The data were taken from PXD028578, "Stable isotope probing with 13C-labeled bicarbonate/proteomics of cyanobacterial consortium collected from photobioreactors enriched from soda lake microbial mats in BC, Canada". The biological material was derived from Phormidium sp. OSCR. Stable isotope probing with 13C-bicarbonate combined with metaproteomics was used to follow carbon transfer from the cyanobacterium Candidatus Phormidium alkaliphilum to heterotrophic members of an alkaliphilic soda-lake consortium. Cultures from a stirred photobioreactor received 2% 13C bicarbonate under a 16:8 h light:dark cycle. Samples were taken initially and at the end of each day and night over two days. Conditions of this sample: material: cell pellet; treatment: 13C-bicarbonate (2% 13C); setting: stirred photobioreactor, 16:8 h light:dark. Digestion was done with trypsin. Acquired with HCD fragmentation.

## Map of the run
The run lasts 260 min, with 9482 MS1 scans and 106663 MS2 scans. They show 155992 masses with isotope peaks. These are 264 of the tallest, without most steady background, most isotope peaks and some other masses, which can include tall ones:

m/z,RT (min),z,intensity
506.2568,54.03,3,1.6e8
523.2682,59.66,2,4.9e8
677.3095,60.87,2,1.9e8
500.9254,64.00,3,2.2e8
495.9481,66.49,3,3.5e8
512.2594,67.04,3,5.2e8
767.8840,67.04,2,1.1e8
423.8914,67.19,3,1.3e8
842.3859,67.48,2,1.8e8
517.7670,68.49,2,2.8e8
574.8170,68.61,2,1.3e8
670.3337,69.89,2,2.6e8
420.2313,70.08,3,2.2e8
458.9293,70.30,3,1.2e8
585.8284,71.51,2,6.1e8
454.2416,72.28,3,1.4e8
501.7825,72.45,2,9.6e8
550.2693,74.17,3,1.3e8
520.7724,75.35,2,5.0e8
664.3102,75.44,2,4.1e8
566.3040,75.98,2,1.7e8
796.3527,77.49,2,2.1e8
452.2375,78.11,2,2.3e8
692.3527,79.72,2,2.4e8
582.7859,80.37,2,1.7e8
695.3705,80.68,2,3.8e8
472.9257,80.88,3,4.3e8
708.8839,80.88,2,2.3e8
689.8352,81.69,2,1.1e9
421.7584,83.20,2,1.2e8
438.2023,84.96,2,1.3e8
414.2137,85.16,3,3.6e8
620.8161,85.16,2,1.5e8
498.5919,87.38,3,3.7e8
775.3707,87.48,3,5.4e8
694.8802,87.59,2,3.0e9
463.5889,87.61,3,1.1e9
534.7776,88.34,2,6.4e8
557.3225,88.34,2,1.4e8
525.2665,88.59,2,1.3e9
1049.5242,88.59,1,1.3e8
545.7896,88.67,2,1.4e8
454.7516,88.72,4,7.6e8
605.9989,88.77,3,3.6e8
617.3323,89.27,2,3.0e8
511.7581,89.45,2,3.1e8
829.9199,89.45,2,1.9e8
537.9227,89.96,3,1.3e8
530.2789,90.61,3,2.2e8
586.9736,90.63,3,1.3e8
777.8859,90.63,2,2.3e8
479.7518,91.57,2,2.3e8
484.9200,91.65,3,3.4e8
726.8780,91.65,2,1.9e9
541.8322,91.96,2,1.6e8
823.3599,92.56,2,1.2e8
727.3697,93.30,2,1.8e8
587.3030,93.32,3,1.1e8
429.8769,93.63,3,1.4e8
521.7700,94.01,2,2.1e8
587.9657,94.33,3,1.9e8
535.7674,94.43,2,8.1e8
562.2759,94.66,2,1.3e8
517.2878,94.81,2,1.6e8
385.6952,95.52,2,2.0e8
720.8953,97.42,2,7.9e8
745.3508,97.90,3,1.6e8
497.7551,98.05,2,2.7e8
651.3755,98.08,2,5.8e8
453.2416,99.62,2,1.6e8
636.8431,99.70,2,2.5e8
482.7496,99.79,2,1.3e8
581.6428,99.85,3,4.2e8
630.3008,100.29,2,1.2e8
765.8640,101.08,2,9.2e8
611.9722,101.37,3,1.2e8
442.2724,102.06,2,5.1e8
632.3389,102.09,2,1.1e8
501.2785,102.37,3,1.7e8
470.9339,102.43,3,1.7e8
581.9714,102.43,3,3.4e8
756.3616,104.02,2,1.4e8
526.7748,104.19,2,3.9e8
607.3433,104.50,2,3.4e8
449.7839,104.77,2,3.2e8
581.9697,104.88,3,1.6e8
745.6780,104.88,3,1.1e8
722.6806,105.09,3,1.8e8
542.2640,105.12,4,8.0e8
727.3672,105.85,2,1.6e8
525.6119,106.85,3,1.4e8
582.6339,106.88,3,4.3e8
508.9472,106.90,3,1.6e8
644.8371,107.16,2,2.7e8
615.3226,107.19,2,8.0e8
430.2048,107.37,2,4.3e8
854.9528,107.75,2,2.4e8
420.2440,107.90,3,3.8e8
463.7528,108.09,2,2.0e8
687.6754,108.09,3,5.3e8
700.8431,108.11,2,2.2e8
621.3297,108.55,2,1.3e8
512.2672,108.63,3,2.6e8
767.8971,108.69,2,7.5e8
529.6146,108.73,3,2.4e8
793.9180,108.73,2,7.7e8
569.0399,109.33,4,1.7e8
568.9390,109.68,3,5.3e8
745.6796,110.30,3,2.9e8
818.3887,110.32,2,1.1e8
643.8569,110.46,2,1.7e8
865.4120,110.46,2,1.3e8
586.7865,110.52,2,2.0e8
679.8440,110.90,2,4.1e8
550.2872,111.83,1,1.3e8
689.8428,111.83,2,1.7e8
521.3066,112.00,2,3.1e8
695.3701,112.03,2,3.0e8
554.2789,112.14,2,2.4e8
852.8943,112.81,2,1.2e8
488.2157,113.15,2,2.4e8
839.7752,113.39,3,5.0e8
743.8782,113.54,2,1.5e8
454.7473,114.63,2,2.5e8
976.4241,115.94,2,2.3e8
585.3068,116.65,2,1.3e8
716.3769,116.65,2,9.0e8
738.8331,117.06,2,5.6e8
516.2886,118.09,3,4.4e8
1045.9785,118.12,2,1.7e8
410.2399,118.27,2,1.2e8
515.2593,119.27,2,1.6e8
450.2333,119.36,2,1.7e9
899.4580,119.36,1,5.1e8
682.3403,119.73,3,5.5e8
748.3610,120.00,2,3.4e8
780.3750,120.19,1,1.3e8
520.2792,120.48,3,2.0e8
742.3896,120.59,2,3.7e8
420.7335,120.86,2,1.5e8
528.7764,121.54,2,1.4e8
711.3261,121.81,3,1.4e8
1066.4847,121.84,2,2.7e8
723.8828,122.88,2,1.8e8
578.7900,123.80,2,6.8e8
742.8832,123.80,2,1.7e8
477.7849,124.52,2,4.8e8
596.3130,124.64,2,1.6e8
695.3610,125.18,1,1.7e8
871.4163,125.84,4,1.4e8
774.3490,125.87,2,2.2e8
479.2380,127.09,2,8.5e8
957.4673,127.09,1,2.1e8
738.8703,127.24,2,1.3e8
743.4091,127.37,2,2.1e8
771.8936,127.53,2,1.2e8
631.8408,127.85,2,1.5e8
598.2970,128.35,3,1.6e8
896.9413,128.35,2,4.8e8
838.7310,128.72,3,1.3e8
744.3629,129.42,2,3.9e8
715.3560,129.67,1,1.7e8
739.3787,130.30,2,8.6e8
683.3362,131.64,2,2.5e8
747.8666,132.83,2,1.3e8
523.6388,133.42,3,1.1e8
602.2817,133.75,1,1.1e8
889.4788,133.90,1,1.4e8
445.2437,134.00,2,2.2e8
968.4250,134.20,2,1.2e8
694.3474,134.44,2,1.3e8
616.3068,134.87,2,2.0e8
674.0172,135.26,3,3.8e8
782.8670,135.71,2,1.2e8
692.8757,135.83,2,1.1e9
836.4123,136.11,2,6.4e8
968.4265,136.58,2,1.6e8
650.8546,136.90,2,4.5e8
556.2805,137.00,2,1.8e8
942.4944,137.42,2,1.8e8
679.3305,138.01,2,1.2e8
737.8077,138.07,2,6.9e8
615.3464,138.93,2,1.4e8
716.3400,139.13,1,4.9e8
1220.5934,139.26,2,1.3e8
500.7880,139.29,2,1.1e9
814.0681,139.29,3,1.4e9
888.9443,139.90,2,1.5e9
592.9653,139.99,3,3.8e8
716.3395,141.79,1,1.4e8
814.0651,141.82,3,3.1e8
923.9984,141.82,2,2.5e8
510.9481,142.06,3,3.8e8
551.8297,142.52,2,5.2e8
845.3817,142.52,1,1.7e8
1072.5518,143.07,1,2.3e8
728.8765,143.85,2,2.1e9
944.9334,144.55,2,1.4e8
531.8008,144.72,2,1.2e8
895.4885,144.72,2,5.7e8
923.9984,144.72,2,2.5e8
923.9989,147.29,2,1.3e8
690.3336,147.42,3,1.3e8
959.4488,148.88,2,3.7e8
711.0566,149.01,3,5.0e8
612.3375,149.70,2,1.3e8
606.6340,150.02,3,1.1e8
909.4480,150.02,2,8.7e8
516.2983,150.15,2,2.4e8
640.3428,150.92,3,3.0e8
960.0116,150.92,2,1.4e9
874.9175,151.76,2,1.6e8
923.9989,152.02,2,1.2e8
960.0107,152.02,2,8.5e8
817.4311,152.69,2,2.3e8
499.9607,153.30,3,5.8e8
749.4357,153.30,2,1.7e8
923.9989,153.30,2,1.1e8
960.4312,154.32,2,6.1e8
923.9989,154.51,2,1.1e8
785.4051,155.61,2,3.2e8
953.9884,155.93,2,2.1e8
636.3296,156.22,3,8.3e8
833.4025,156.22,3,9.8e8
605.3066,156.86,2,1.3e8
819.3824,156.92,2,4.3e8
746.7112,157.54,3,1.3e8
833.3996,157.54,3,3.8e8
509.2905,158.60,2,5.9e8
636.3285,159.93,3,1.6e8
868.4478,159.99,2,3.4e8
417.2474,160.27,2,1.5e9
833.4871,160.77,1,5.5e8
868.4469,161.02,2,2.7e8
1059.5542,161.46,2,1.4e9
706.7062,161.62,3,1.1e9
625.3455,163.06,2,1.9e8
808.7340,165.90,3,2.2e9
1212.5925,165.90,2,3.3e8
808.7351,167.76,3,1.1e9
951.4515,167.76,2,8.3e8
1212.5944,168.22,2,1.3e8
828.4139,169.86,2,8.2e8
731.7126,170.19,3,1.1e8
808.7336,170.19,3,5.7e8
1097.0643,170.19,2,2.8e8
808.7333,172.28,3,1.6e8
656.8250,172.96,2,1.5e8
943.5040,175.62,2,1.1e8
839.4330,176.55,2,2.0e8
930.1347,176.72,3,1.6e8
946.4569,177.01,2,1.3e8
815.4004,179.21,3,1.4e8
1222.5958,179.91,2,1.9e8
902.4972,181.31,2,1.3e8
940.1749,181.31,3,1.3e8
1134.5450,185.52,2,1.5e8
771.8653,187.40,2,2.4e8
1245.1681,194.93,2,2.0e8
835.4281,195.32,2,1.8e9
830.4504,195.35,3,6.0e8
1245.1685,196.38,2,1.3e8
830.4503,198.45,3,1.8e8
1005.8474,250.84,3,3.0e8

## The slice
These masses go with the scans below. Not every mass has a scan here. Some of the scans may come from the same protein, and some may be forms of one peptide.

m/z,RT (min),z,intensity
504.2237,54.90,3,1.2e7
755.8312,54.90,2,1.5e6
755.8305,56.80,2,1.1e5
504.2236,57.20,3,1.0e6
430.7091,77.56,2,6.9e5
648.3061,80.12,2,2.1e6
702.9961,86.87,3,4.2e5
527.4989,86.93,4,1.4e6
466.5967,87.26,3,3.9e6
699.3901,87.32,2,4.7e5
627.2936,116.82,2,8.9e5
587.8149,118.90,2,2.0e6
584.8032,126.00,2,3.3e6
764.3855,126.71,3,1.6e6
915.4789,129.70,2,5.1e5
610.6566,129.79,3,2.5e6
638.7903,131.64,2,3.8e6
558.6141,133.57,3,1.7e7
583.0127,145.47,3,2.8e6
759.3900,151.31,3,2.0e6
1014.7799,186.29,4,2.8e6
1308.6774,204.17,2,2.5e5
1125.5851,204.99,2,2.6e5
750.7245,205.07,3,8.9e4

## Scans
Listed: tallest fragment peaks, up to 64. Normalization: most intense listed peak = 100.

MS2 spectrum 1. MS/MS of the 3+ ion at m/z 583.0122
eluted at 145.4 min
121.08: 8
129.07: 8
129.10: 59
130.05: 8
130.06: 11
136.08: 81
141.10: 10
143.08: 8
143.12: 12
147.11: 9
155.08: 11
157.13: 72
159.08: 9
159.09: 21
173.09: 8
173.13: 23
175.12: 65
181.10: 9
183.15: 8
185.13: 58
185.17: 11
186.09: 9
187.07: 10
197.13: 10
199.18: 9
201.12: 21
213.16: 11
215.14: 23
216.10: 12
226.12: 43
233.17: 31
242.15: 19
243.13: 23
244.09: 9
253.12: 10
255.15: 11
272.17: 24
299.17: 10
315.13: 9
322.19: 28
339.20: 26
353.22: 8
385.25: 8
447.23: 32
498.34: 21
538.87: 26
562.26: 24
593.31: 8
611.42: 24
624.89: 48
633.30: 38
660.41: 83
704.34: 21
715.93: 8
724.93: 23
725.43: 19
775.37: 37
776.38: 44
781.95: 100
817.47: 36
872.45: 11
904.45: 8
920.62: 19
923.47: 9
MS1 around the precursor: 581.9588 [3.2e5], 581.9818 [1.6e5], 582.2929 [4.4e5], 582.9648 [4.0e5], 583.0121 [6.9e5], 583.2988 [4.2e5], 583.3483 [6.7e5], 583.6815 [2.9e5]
Best candidate: LANEAGDRPVILLLPR
Match probability: 99%
Alternative assignments: none in contention
Ions assigned: internal AG 129.07 | a2 157.13 | y1 175.12 | b2 185.13 | internal VI-CO 185.17 | internal AN 186.09 | internal PV 197.13 | internal VI 213.16 | internal NE-CO 216.10 | internal NE 244.09 | y2-NH3 255.15 | y2 272.17 | b3 299.17 | internal ANE 315.13 | y3 385.25 | y4 498.34 | y9++ 538.87 | y5 611.42 | y11++ 624.89 | y12++ 660.41 | y13-H2O++ 715.93 | y13++ 724.93 | y14++ 781.95 | y15++ 817.47 | y8 920.62

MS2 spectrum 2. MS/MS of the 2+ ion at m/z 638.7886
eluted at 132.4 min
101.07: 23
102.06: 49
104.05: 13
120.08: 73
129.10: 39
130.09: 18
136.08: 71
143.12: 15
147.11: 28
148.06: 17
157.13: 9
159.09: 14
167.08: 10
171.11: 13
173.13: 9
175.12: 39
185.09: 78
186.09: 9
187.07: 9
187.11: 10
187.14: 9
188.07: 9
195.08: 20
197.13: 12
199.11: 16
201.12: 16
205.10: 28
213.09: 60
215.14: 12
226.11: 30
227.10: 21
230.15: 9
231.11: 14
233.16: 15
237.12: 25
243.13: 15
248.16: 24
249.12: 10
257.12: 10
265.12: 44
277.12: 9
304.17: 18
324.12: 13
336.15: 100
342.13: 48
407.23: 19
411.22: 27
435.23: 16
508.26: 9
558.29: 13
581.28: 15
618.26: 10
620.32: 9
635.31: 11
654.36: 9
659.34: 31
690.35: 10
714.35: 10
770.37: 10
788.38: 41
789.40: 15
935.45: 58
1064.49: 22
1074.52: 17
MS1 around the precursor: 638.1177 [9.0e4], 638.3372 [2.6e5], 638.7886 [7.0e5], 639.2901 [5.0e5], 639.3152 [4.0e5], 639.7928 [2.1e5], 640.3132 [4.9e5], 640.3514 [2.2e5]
Best candidate: DPEFETFYTK
Match probability: 99%
Alternative assignments: none in contention
Ions assigned: imm E 102.06 | imm F 120.08 | y1-H2O 129.10 | y1-NH3 130.09 | imm Y 136.08 | y1 147.11 | a2 185.09 | b2-H2O 195.08 | internal PE-CO 199.11 | b2 213.09 | internal PE 227.10 | y2-H2O 230.15 | internal TF-H2O 231.11 | internal YT-CO 237.12 | y2 248.16 | internal TF 249.12 | internal YT 265.12 | internal EF 277.12 | b3-H2O 324.12 | b3 342.13 | y3 411.22 | y4 558.29 | y9++ 581.28 | y5 659.34 | y6-H2O 770.37 | y6 788.38 | y7 935.45 | y8 1064.49

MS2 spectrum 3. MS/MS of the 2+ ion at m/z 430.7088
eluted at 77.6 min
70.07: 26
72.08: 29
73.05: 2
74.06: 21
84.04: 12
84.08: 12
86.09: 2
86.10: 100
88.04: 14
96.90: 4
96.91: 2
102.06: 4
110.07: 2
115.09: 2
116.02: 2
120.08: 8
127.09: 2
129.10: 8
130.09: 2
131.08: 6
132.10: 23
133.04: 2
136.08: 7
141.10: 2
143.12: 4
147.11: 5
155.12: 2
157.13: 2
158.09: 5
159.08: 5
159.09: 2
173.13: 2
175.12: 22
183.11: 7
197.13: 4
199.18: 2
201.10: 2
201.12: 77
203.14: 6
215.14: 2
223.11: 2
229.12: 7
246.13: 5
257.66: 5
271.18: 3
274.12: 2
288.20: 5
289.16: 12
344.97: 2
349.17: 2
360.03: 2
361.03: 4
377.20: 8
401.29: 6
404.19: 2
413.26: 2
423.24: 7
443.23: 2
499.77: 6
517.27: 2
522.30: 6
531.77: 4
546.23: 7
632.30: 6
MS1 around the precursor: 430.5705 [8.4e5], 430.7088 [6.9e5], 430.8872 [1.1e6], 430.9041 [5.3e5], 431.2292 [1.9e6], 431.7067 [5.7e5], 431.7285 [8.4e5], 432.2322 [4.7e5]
Best candidate: DLDLDNR
Match probability: 98%
Alternative assignments: none in contention
Ions assigned: imm L/I 86.10 | a1 88.04 | y1-NH3 158.09 | y1 175.12 | a2 201.12 | b2 229.12 | y2 289.16 | y3 404.19 | y4 517.27 | y5 632.30

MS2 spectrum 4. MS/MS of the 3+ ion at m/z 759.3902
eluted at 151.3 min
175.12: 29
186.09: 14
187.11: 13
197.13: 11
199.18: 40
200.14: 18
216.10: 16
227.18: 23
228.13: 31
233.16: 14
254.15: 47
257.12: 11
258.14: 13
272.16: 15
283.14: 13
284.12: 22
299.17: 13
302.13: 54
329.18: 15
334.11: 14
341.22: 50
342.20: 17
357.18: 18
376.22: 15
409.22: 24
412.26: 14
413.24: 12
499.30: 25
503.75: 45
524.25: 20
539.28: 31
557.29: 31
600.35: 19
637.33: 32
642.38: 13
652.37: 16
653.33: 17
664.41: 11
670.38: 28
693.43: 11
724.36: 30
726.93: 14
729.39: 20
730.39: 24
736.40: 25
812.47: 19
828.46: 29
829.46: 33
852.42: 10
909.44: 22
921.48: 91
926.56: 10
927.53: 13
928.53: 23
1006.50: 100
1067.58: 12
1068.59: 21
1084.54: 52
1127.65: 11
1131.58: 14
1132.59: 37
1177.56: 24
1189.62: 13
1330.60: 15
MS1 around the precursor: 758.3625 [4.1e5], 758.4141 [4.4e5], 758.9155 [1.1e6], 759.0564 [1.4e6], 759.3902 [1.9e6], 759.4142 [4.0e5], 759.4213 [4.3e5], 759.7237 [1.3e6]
Best candidate: IINIASVAGQMGNPGQANYSAAK selected as M+1
Match probability: 90%
Alternative assignments: none in contention
Ions assigned: a2 199.18 | y2-H2O 200.14 | b2 227.18 | internal VAG 228.13 | internal AGQ 257.12 | internal ASV 258.14 | y3-NH3 272.16 | internal PGQ 283.14 | internal NIA 299.17 | internal ASVA 329.18 | b3 341.22 | y4 376.22 | internal INIA 412.26 | y10++ 503.75 | y5 539.28 | y6 653.33 | b7-H2O 693.43 | y7 724.36 | y8 852.42 | y9 909.44 | y10 1006.50 | y12 1177.56

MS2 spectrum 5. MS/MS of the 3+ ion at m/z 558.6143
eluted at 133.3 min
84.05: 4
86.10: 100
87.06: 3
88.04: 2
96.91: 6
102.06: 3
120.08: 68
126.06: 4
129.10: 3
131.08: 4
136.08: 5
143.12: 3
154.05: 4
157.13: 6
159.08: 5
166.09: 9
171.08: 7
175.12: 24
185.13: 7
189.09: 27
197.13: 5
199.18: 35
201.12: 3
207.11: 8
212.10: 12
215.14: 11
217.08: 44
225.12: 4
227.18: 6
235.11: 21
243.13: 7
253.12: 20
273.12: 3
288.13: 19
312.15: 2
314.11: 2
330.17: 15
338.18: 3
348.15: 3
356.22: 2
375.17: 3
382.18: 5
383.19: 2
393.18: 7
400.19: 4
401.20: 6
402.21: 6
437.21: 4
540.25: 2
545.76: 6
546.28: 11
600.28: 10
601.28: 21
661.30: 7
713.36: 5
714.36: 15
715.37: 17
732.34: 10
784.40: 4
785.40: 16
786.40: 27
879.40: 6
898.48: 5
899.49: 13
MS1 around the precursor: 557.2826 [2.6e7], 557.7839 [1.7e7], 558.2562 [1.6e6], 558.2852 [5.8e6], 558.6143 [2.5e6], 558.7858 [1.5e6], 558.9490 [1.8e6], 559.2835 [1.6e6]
Best candidate: IIELDPNFADAHYR
Match probability: 99%
Alternative assignments: none in contention
Ions assigned: imm E-H2O 84.05 | imm L/I 86.10 | imm N 87.06 | imm D 88.04 | imm E 102.06 | imm F 120.08 | imm Y 136.08 | y1 175.12 | a2 199.18 | b2 227.18 | y2 338.18 | b3 356.22 | y9++ 545.76 | y4 546.28 | y5 661.30 | y6 732.34 | y7 879.40

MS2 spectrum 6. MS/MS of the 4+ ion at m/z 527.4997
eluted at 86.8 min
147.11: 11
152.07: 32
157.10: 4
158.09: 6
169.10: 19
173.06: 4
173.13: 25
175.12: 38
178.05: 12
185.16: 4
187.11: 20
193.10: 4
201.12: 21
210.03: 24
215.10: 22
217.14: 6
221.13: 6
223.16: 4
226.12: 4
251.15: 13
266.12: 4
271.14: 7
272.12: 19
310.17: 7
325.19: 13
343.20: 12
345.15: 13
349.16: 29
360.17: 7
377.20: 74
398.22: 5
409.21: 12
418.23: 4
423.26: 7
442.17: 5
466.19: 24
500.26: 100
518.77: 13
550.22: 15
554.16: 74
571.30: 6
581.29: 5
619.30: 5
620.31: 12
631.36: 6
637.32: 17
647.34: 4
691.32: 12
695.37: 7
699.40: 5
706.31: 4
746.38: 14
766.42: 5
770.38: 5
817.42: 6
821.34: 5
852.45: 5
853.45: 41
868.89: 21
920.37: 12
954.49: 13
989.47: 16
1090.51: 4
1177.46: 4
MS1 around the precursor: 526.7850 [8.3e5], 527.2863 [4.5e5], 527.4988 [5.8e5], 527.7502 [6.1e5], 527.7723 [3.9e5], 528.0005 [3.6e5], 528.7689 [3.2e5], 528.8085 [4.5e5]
Best candidate: VDGVYDRDPTGDADAHLYK
Match probability: 99%
Alternative assignments: none in contention
Ions assigned: y1 147.11 | a2 187.11 | b2 215.10 | b3 272.12 | y2 310.17 | y7++ 409.21 | y3 423.26 | y5 631.36 | y6 746.38 | y7 817.42 | y15++ 868.89 | y9 989.47 | y10 1090.51

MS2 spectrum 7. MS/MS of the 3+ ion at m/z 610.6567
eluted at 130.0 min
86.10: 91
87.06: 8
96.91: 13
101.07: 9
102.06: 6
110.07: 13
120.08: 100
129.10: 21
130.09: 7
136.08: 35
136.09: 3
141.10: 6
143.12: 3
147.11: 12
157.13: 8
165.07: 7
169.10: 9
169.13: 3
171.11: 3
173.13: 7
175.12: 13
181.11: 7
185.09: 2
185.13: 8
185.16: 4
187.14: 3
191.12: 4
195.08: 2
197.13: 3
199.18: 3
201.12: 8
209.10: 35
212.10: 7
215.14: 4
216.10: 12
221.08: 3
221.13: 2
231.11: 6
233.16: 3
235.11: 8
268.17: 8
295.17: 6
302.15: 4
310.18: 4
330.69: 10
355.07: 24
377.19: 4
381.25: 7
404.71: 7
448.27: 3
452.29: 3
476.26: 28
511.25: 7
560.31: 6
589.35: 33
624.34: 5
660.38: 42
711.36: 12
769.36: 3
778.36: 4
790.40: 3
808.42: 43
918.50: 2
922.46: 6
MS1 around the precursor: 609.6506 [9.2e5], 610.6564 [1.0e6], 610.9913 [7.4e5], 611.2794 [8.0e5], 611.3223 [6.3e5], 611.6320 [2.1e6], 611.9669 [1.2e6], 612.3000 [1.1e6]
Best candidate: HAPAVLAFTNPSLNSYK
Match probability: 99%
Alternative assignments: none in contention
Ions assigned: imm L/I 86.10 | imm N 87.06 | imm H 110.07 | imm F 120.08 | y1-H2O 129.10 | y1-NH3 130.09 | imm Y 136.08 | internal AP-CO 141.10 | internal AV-CO 143.12 | y1 147.11 | internal LA-CO 157.13 | internal AP 169.10 | internal AV 171.11 | internal SL-CO 173.13 | a2 181.11 | internal PS 185.09 | internal LA 185.13 | internal SL 201.12 | b2 209.10 | internal NP 212.10 | internal TN 216.10 | internal PAV 268.17 | b6++ 295.17 | y2 310.18 | b7++ 330.69 | b4 377.19 | internal PAVL 381.25 | y7++ 404.71 | a5 448.27 | internal PAVLA 452.29 | b5 476.26 | y4 511.25 | b6 589.35 | y5 624.34 | b7 660.38 | y6 711.36 | y7-H2O 790.40 | y7 808.42 | y8 922.46

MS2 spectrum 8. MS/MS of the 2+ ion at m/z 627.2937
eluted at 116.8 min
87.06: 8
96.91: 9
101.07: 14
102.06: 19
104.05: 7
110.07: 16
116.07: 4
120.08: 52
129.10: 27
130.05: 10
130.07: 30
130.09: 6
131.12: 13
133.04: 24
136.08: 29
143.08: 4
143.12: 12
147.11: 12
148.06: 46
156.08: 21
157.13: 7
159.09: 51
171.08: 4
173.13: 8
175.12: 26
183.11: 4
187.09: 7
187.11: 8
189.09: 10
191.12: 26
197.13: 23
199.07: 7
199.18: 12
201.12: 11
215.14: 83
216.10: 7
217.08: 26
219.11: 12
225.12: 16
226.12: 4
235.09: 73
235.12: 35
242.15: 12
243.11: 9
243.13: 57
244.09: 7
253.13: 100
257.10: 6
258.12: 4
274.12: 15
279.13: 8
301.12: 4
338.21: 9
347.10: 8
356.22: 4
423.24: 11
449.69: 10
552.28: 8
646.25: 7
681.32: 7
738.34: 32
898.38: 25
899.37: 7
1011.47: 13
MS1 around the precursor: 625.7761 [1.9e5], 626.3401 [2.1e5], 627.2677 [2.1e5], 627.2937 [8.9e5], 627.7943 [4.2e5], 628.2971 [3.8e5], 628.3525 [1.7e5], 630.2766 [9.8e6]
Best candidate: ELLC(cam)GEEGLPH
Match probability: 99%
Alternative assignments: none in contention
Ions assigned: a1 102.06 | imm H 110.07 | imm C(cam) 133.04 | y1 156.08 | a2 215.14 | b2-H2O 225.12 | y2-H2O 235.12 | b2 243.13 | y2 253.13 | b3-H2O 338.21 | internal C(cam)GE 347.10 | b3 356.22 | y4 423.24 | y8++ 449.69 | y5 552.28 | y6 681.32 | y7 738.34 | y8 898.38 | y9 1011.47

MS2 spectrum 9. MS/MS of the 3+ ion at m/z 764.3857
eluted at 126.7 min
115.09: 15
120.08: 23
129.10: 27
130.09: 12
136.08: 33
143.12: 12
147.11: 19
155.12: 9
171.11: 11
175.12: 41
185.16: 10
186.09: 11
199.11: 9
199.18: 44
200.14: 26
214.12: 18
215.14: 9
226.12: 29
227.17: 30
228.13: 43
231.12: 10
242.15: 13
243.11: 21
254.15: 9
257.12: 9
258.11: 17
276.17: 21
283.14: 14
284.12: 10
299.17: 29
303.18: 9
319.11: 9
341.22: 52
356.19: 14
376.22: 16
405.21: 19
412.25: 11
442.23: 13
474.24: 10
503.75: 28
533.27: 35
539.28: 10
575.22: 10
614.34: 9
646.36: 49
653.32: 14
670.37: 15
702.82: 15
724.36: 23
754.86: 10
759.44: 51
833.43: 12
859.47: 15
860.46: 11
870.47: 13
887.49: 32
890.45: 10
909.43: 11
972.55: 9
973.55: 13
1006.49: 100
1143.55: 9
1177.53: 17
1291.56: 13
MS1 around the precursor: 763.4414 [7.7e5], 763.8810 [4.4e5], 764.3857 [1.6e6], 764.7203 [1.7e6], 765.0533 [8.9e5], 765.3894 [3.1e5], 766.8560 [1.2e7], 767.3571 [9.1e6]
Best candidate: IINIASVAGQM(ox)GNPGQANYSAAK
Match probability: 90%
Alternative assignments: none in contention
Ions assigned: y1-H2O 129.10 | y1-NH3 130.09 | imm Y 136.08 | y1 147.11 | a2 199.18 | y2-H2O 200.14 | b2 227.17 | internal VAG 228.13 | internal AGQ 257.12 | internal PGQ 283.14 | internal NIA 299.17 | internal M(ox)GN 319.11 | b3 341.22 | internal VAGQ 356.19 | y4 376.22 | internal INIA 412.25 | y10++ 503.75 | y5 539.28 | y6 653.32 | y7 724.36 | y9 909.43 | y10 1006.49

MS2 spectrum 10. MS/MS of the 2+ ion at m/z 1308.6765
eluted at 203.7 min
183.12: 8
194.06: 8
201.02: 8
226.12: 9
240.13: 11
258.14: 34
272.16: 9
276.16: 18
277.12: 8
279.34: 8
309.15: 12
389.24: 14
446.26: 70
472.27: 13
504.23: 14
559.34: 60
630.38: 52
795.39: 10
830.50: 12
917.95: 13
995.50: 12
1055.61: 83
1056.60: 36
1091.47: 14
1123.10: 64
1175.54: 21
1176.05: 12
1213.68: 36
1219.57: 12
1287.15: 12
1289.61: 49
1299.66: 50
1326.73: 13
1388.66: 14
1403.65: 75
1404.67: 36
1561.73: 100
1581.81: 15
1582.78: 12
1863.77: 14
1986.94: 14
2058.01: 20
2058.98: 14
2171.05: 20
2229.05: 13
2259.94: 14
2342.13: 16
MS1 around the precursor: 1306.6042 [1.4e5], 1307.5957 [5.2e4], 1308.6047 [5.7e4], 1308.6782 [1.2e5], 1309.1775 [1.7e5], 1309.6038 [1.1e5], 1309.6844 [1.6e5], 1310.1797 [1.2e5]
Best candidate: unidentified

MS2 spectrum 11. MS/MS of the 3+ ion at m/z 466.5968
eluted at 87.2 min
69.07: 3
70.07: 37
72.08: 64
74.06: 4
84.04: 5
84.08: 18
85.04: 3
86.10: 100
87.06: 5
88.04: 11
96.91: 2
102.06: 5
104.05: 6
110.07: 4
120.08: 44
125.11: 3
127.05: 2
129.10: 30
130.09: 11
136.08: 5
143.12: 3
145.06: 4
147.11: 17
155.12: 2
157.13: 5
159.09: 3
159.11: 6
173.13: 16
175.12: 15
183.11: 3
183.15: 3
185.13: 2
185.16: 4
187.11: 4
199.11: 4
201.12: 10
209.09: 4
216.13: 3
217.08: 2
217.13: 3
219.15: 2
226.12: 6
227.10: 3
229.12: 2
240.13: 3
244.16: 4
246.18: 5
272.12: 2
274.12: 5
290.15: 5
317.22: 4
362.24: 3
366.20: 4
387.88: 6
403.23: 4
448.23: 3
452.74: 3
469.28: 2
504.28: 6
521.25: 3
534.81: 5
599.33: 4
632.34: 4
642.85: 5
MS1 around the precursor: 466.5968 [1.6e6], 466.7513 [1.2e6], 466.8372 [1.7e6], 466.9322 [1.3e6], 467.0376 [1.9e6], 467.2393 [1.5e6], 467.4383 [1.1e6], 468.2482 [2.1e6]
Best candidate: ISEGRPNVLDAVK
Match probability: 95%
Alternative assignments: none in contention
Ions assigned: imm P 70.07 | imm V 72.08 | y1++ 74.06 | imm E-H2O 84.04 | imm K-NH3 84.08 | imm L/I 86.10 | imm N 87.06 | imm D 88.04 | imm E 102.06 | y1-H2O 129.10 | y1-NH3 130.09 | y1 147.11 | y3++ 159.11 | a2 173.13 | b2-H2O 183.11 | b2 201.12 | internal SE 217.08 | internal LD 229.12 | y2 246.18 | y3 317.22 | y10++ 534.81 | y11++ 599.33 | y12++ 642.85

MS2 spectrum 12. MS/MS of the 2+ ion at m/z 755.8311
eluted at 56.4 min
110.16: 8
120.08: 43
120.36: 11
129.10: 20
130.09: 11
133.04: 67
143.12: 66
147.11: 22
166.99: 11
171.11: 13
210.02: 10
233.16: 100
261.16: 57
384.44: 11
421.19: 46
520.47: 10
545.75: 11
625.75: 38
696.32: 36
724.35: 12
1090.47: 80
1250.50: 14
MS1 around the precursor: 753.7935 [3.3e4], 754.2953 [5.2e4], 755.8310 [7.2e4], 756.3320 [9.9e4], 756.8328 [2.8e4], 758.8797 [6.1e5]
Best candidate: FIC(cam)PC(cam)HGSQYNK
Match probability: 90%
Alternative assignments: none in contention
Ions assigned: imm F 120.08 | y1-H2O 129.10 | y1-NH3 130.09 | imm C(cam) 133.04 | y1 147.11 | a2 233.16 | b2 261.16 | b3 421.19 | y9++ 545.75 | b10++ 625.75 | y6 696.32 | y9 1090.47 | b10 1250.50

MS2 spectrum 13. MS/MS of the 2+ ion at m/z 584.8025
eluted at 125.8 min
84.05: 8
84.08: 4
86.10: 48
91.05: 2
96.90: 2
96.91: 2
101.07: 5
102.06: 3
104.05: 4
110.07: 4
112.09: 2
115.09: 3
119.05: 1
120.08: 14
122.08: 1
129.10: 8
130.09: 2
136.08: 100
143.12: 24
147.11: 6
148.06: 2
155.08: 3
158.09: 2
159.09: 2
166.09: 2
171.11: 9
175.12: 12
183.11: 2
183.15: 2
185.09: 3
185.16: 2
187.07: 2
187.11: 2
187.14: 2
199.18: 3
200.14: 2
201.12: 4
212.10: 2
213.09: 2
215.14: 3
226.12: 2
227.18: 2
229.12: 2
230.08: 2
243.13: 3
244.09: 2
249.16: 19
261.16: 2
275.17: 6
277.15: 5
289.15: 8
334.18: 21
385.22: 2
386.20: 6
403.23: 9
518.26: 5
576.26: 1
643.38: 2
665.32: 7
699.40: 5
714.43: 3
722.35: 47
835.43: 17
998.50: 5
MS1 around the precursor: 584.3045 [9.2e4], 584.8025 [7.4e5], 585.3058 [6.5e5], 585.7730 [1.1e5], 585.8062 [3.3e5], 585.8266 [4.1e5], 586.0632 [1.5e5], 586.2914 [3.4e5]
Best candidate: GLYLGFDQGAK
Match probability: 99%
Alternative assignments: none in contention
Ions assigned: imm Q-NH3 84.05 | imm K-NH3 84.08 | imm L/I 86.10 | imm Q 101.07 | imm F 120.08 | y1-H2O 129.10 | y1-NH3 130.09 | imm Y 136.08 | a2 143.12 | y1 147.11 | b2 171.11 | y2-H2O 200.14 | y2-NH3 201.12 | internal DQ 244.09 | internal LY-CO 249.16 | y3 275.17 | internal LY 277.15 | b3 334.18 | y4-H2O 385.22 | y4-NH3 386.20 | y4 403.23 | y5 518.26 | y6 665.32 | y7 722.35 | y8 835.43 | y9 998.50

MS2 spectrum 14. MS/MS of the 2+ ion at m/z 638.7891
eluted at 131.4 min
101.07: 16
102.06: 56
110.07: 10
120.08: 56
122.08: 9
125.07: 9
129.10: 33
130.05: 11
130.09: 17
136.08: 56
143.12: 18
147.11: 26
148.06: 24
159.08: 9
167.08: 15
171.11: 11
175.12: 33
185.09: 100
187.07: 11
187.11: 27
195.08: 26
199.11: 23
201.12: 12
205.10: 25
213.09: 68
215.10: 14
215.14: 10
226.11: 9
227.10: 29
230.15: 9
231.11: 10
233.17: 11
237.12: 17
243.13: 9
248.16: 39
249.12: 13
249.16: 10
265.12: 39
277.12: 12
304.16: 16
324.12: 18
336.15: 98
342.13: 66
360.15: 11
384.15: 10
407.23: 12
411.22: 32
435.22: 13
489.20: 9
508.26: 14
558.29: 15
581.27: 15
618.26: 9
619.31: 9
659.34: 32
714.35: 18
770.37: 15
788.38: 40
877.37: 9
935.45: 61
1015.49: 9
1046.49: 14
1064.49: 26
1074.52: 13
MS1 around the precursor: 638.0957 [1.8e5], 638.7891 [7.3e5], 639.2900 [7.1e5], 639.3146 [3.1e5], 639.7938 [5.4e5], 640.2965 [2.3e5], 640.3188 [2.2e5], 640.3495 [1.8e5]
Same precursor as scan 2. Shared peaks include scan 2's y2, y3, y4, y5, y6, y7, y8 and y9++.
Best candidate: DPEFETFYTK
Match probability: 99%
Alternative assignments: none in contention
Ions assigned: imm E 102.06 | imm F 120.08 | y1-H2O 129.10 | y1-NH3 130.09 | imm Y 136.08 | y1 147.11 | a2 185.09 | b2-H2O 195.08 | internal PE-CO 199.11 | b2 213.09 | internal PE 227.10 | y2-H2O 230.15 | internal TF-H2O 231.11 | internal YT-CO 237.12 | y2 248.16 | internal TF 249.12 | internal YT 265.12 | internal EF 277.12 | b3-H2O 324.12 | b3 342.13 | y3 411.22 | b4 489.20 | y4 558.29 | y9++ 581.27 | y5 659.34 | y6-H2O 770.37 | y6 788.38 | y7 935.45 | y8-H2O 1046.49 | y8 1064.49

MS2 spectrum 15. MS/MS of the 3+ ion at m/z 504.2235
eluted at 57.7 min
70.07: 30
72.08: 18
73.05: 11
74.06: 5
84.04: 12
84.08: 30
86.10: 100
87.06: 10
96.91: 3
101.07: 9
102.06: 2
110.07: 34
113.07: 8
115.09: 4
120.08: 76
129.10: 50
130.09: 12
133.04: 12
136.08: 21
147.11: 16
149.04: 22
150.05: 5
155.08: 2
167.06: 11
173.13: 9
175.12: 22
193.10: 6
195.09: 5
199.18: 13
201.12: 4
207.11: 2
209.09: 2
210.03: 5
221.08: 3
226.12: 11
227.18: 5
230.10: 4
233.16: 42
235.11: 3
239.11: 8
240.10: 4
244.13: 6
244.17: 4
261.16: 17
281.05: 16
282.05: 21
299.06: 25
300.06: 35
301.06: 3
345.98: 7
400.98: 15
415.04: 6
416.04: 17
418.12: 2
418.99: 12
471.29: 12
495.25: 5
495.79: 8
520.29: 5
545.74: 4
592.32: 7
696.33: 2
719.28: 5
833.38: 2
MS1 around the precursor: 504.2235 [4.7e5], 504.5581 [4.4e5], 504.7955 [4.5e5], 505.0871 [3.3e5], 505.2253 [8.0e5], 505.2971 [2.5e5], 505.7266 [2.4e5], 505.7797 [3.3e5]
The same neutral mass as scan 12, at another charge. Shared peaks include that scan's b2, y1, y6 and y9++.
Best candidate: FIC(cam)PC(cam)HGSQYNK
Match probability: 90%
Alternative assignments: none in contention
Ions assigned: imm P 70.07 | y1++ 74.06 | imm Q-NH3 84.04 | imm K-NH3 84.08 | imm L/I 86.10 | imm N 87.06 | imm Q 101.07 | imm H 110.07 | imm F 120.08 | y1-H2O 129.10 | y1-NH3 130.09 | imm C(cam) 133.04 | imm Y 136.08 | y1 147.11 | internal HG 195.09 | a2 233.16 | y2-NH3 244.13 | b2 261.16 | y9++ 545.74 | y6 696.33 | y7 833.38

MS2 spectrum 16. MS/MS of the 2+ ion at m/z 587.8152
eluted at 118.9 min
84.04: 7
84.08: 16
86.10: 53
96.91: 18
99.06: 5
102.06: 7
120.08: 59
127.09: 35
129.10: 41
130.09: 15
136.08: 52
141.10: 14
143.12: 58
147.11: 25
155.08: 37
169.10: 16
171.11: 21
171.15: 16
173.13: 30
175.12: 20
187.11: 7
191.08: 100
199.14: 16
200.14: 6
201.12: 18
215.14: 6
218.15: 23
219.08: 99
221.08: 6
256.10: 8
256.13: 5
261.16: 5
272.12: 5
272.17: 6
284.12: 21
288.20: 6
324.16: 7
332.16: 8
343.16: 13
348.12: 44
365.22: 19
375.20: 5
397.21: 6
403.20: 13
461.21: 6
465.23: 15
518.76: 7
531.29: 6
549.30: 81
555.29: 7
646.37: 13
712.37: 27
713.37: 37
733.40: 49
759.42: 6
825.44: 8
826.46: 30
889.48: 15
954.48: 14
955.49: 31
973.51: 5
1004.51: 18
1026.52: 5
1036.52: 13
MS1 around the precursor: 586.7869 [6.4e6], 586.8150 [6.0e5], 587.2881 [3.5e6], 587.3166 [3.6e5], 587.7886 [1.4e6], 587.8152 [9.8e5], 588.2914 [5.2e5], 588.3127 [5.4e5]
Best candidate: AVDGVSFQVPR
Match probability: 99%
Alternative assignments: none in contention
Ions assigned: imm Q-NH3 84.04 | imm F 120.08 | a2 143.12 | b2 171.11 | y1 175.12 | y2 272.17 | b4 343.16 | y5 646.37 | y6 733.40 | y8 889.48 | y9 1004.51
Likely co-fragmented peptide: M(ox)AELYPSFAK/2 at m/z 586.78, with y1 147.11 | y2 218.15 | b2 219.08 | b3 348.12 | y3 365.22 | b4 461.21 | y5 549.30 | y6 712.37 | y7 825.44

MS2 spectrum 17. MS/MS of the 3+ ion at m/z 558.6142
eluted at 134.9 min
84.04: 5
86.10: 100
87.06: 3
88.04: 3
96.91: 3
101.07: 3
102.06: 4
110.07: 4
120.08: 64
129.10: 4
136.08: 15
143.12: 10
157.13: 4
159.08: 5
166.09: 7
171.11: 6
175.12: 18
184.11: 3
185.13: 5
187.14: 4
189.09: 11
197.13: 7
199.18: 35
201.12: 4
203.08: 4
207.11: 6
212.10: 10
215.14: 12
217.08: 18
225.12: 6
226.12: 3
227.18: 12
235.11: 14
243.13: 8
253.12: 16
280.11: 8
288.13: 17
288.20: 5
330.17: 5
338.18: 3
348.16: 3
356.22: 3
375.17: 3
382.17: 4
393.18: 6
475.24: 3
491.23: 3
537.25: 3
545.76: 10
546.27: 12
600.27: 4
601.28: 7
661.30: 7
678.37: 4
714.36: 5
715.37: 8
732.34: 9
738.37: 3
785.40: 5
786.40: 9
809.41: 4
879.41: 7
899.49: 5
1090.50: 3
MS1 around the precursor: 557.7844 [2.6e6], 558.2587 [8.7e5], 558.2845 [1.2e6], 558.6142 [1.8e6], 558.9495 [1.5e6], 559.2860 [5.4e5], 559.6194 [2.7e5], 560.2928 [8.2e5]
The same precursor as scan 5, but 2 min later. Shared peaks include that scan's b2, b3, y1, y2, y5, y6, y7 and y9++.
Best candidate: IIELDPNFADAHYR
Match probability: 99%
Alternative assignments: none in contention
Ions assigned: imm E-H2O 84.04 | imm L/I 86.10 | imm N 87.06 | imm D 88.04 | imm E 102.06 | imm H 110.07 | imm F 120.08 | imm Y 136.08 | y1 175.12 | internal PN-CO 184.11 | a2 199.18 | internal PN 212.10 | internal IE-CO 215.14 | internal IE-H2O 225.12 | b2 227.18 | internal IE 243.13 | y2 338.18 | b3 356.22 | y3 475.24 | y9-NH3++ 537.25 | y9++ 545.76 | y5 661.30 | y6 732.34 | y7 879.41 | y9 1090.50

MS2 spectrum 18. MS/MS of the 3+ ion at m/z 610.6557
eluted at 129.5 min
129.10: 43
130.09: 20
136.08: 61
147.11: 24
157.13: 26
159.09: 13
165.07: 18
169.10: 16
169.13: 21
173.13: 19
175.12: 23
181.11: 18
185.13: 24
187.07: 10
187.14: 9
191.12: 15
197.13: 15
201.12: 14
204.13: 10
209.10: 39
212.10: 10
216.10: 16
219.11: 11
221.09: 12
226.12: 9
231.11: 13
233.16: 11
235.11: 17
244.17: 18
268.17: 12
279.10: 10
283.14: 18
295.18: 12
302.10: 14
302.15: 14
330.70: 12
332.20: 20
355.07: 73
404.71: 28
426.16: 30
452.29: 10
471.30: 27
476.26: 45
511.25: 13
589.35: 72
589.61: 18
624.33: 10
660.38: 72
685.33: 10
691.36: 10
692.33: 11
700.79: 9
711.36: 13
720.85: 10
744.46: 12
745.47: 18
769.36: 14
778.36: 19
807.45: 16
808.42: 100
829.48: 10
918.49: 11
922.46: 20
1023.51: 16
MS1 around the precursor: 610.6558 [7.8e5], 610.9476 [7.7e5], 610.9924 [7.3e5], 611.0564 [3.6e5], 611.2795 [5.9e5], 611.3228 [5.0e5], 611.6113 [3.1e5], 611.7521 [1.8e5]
The same precursor as scan 7. Shared peaks include that scan's b7++, y1, y4, y5, y6, y7, y7++ and y8.
Best candidate: HAPAVLAFTNPSLNSYK
Match probability: 99%
Alternative assignments: none in contention
Ions assigned: y1-H2O 129.10 | y1-NH3 130.09 | imm Y 136.08 | y1 147.11 | internal LA-CO 157.13 | internal AP 169.10 | internal SL-CO 173.13 | a2 181.11 | internal LA 185.13 | internal AF-CO 191.12 | internal SL 201.12 | b2 209.10 | internal NP 212.10 | internal TN 216.10 | internal AF 219.11 | internal PAV 268.17 | b6++ 295.18 | b7++ 330.70 | internal LAF 332.20 | y7++ 404.71 | internal PAVLA 452.29 | b5 476.26 | y4 511.25 | b6 589.35 | y5 624.33 | b7 660.38 | y6 711.36 | b8 807.45 | y7 808.42 | y8 922.46 | y9 1023.51

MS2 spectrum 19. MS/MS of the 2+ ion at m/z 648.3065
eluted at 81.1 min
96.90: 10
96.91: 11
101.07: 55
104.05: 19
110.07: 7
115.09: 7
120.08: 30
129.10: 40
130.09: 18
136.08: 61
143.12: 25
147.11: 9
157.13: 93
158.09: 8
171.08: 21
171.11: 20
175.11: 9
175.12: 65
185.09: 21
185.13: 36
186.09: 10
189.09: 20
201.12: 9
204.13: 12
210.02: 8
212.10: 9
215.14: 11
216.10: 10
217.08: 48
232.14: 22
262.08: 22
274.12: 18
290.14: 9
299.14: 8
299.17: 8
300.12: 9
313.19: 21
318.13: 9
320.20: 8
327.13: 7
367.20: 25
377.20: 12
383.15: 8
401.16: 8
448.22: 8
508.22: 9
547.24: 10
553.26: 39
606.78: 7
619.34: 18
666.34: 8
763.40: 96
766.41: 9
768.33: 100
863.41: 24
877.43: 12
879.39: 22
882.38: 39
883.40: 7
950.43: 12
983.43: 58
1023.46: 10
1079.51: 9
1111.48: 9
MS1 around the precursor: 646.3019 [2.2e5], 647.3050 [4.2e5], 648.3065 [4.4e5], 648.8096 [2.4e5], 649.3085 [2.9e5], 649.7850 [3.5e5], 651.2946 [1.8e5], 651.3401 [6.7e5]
Best candidate: TDTTNPIGEYGK
Match probability: 99%
Alternative assignments: none in contention
Ions assigned: y1-H2O 129.10 | y1-NH3 130.09 | imm Y 136.08 | y1 147.11 | a2 189.09 | y2 204.13 | b2 217.08 | b3-H2O 300.12 | b3 318.13 | y3 367.20 | b4-H2O 401.16 | y5 553.26 | y6 666.34 | y7 763.40 | y8 877.43

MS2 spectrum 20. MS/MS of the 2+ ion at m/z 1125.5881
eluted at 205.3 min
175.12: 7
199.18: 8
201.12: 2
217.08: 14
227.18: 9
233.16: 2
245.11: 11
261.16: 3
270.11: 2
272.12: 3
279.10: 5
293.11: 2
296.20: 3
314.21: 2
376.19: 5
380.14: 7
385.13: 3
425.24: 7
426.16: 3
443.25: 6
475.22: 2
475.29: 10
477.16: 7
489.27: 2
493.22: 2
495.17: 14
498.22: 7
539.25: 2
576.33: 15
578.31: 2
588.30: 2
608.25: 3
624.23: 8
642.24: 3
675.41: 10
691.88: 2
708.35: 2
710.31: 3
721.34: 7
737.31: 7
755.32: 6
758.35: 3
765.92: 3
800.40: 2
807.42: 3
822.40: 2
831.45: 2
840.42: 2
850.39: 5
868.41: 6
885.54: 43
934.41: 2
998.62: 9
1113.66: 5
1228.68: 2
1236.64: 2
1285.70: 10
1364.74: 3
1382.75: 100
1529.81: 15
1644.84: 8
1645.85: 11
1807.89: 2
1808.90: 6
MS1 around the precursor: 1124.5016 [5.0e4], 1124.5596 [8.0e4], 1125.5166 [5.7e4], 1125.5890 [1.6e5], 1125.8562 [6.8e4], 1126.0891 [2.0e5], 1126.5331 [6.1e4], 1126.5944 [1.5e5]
Best candidate: LLSEYDFPGDDIPIVTGSALK
Match probability: 90%
Alternative assignments: none in contention
Ions assigned: a2 199.18 | internal LS 201.12 | internal SE 217.08 | b2 227.18 | internal PGD 270.11 | internal YD 279.10 | internal EY 293.11 | b3-H2O 296.20 | b3 314.21 | internal SEY 380.14 | internal PGDD 385.13 | b4-H2O 425.24 | internal YDF 426.16 | b4 443.25 | y5 475.29 | internal LSEY 493.22 | internal SEYD 495.17 | internal PGDDI 498.22 | y6 576.33 | b5-H2O 588.30 | y7 675.41 | y14++ 691.88 | b6 721.34 | a7 840.42 | b7-H2O 850.39 | b7 868.41 | y9 885.54 | y10 998.62 | y11 1113.66 | y12 1228.68 | y13 1285.70 | y14-H2O 1364.74 | y14 1382.75 | y15 1529.81 | y16 1644.84 | y16 13C 1645.85 | y17 1807.89

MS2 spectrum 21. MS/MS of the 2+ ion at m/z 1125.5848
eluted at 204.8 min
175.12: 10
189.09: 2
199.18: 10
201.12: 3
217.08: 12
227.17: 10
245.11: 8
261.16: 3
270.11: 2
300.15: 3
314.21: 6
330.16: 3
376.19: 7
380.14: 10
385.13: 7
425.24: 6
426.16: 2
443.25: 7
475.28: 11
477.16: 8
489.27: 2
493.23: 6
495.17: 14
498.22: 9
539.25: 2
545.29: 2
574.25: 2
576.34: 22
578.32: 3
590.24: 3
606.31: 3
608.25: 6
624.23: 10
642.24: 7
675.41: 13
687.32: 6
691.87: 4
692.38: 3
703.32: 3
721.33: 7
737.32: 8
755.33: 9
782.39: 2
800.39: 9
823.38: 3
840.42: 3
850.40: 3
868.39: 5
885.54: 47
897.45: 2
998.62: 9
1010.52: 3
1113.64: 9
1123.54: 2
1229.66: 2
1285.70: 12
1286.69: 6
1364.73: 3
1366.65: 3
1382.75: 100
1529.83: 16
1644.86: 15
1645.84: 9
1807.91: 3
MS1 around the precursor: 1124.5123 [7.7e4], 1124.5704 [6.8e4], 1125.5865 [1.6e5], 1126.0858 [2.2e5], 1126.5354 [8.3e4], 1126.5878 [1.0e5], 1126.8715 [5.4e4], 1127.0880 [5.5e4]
The same precursor as scan 20. The peaks in common include scan 20's y10, y11, y13, y14, y14++, y15, y16 and y17.
Best candidate: LLSEYDFPGDDIPIVTGSALK
Match probability: 99%
Alternative assignments: none in contention
Ions assigned: internal SE-CO 189.09 | a2 199.18 | internal LS 201.12 | internal SE 217.08 | b2 227.17 | internal PGD 270.11 | b3 314.21 | internal LSE 330.16 | internal SEY 380.14 | internal PGDD 385.13 | b4-H2O 425.24 | internal YDF 426.16 | b4 443.25 | y5 475.28 | internal LSEY 493.23 | internal SEYD 495.17 | internal PGDDI 498.22 | y6 576.34 | a5 578.32 | b5 606.31 | y7 675.41 | y14++ 691.87 | b6-H2O 703.32 | b6 721.33 | b7-H2O 850.40 | y9 885.54 | y10 998.62 | y11 1113.64 | y13 1285.70 | y14-H2O 1364.73 | y14 1382.75 | y15 1529.83 | y16 1644.86 | y17 1807.91

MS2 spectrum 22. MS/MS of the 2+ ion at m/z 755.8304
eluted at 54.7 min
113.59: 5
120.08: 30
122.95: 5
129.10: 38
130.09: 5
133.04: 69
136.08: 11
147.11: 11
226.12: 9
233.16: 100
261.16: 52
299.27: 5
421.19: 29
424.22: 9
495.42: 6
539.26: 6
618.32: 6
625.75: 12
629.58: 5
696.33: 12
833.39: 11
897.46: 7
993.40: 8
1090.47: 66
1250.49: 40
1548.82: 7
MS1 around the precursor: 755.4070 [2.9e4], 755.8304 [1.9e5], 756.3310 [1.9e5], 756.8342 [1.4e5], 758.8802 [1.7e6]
The same precursor as scan 12, but 2 min earlier. Recurring here: scan 12's b2, b3, b10, b10++, y1, y6 and y9.
Best candidate: FIC(cam)PC(cam)HGSQYNK
Match probability: 99%
Alternative assignments: none in contention
Ions assigned: imm F 120.08 | y1-H2O 129.10 | y1-NH3 130.09 | imm C(cam) 133.04 | imm Y 136.08 | y1 147.11 | a2 233.16 | b2 261.16 | b3 421.19 | y3 424.22 | b10++ 625.75 | y6 696.33 | y7 833.39 | y9 1090.47 | b10 1250.49

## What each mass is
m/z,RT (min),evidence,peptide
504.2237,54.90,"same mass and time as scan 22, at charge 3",FIC(cam)PC(cam)HGSQYNK
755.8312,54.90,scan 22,FIC(cam)PC(cam)HGSQYNK
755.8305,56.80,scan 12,FIC(cam)PC(cam)HGSQYNK
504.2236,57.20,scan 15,FIC(cam)PC(cam)HGSQYNK
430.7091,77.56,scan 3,DLDLDNR
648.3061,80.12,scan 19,TDTTNPIGEYGK
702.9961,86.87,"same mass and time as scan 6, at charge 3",VDGVYDRDPTGDADAHLYK
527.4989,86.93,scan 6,VDGVYDRDPTGDADAHLYK
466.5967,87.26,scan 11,ISEGRPNVLDAVK
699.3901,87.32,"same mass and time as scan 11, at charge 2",ISEGRPNVLDAVK
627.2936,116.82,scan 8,ELLC(cam)GEEGLPH
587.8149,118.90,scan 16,AVDGVSFQVPR
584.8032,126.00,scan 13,GLYLGFDQGAK
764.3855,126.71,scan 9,IINIASVAGQM(ox)GNPGQANYSAAK
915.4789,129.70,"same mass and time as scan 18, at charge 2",HAPAVLAFTNPSLNSYK
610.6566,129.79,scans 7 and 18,HAPAVLAFTNPSLNSYK
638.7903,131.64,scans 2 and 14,DPEFETFYTK
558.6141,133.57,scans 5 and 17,IIELDPNFADAHYR
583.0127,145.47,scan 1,LANEAGDRPVILLLPR
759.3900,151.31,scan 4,IINIASVAGQMGNPGQANYSAAK selected as M+1
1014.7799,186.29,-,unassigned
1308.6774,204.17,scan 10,unassigned
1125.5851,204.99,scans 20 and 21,LLSEYDFPGDDIPIVTGSALK
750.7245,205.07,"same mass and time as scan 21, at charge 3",LLSEYDFPGDDIPIVTGSALK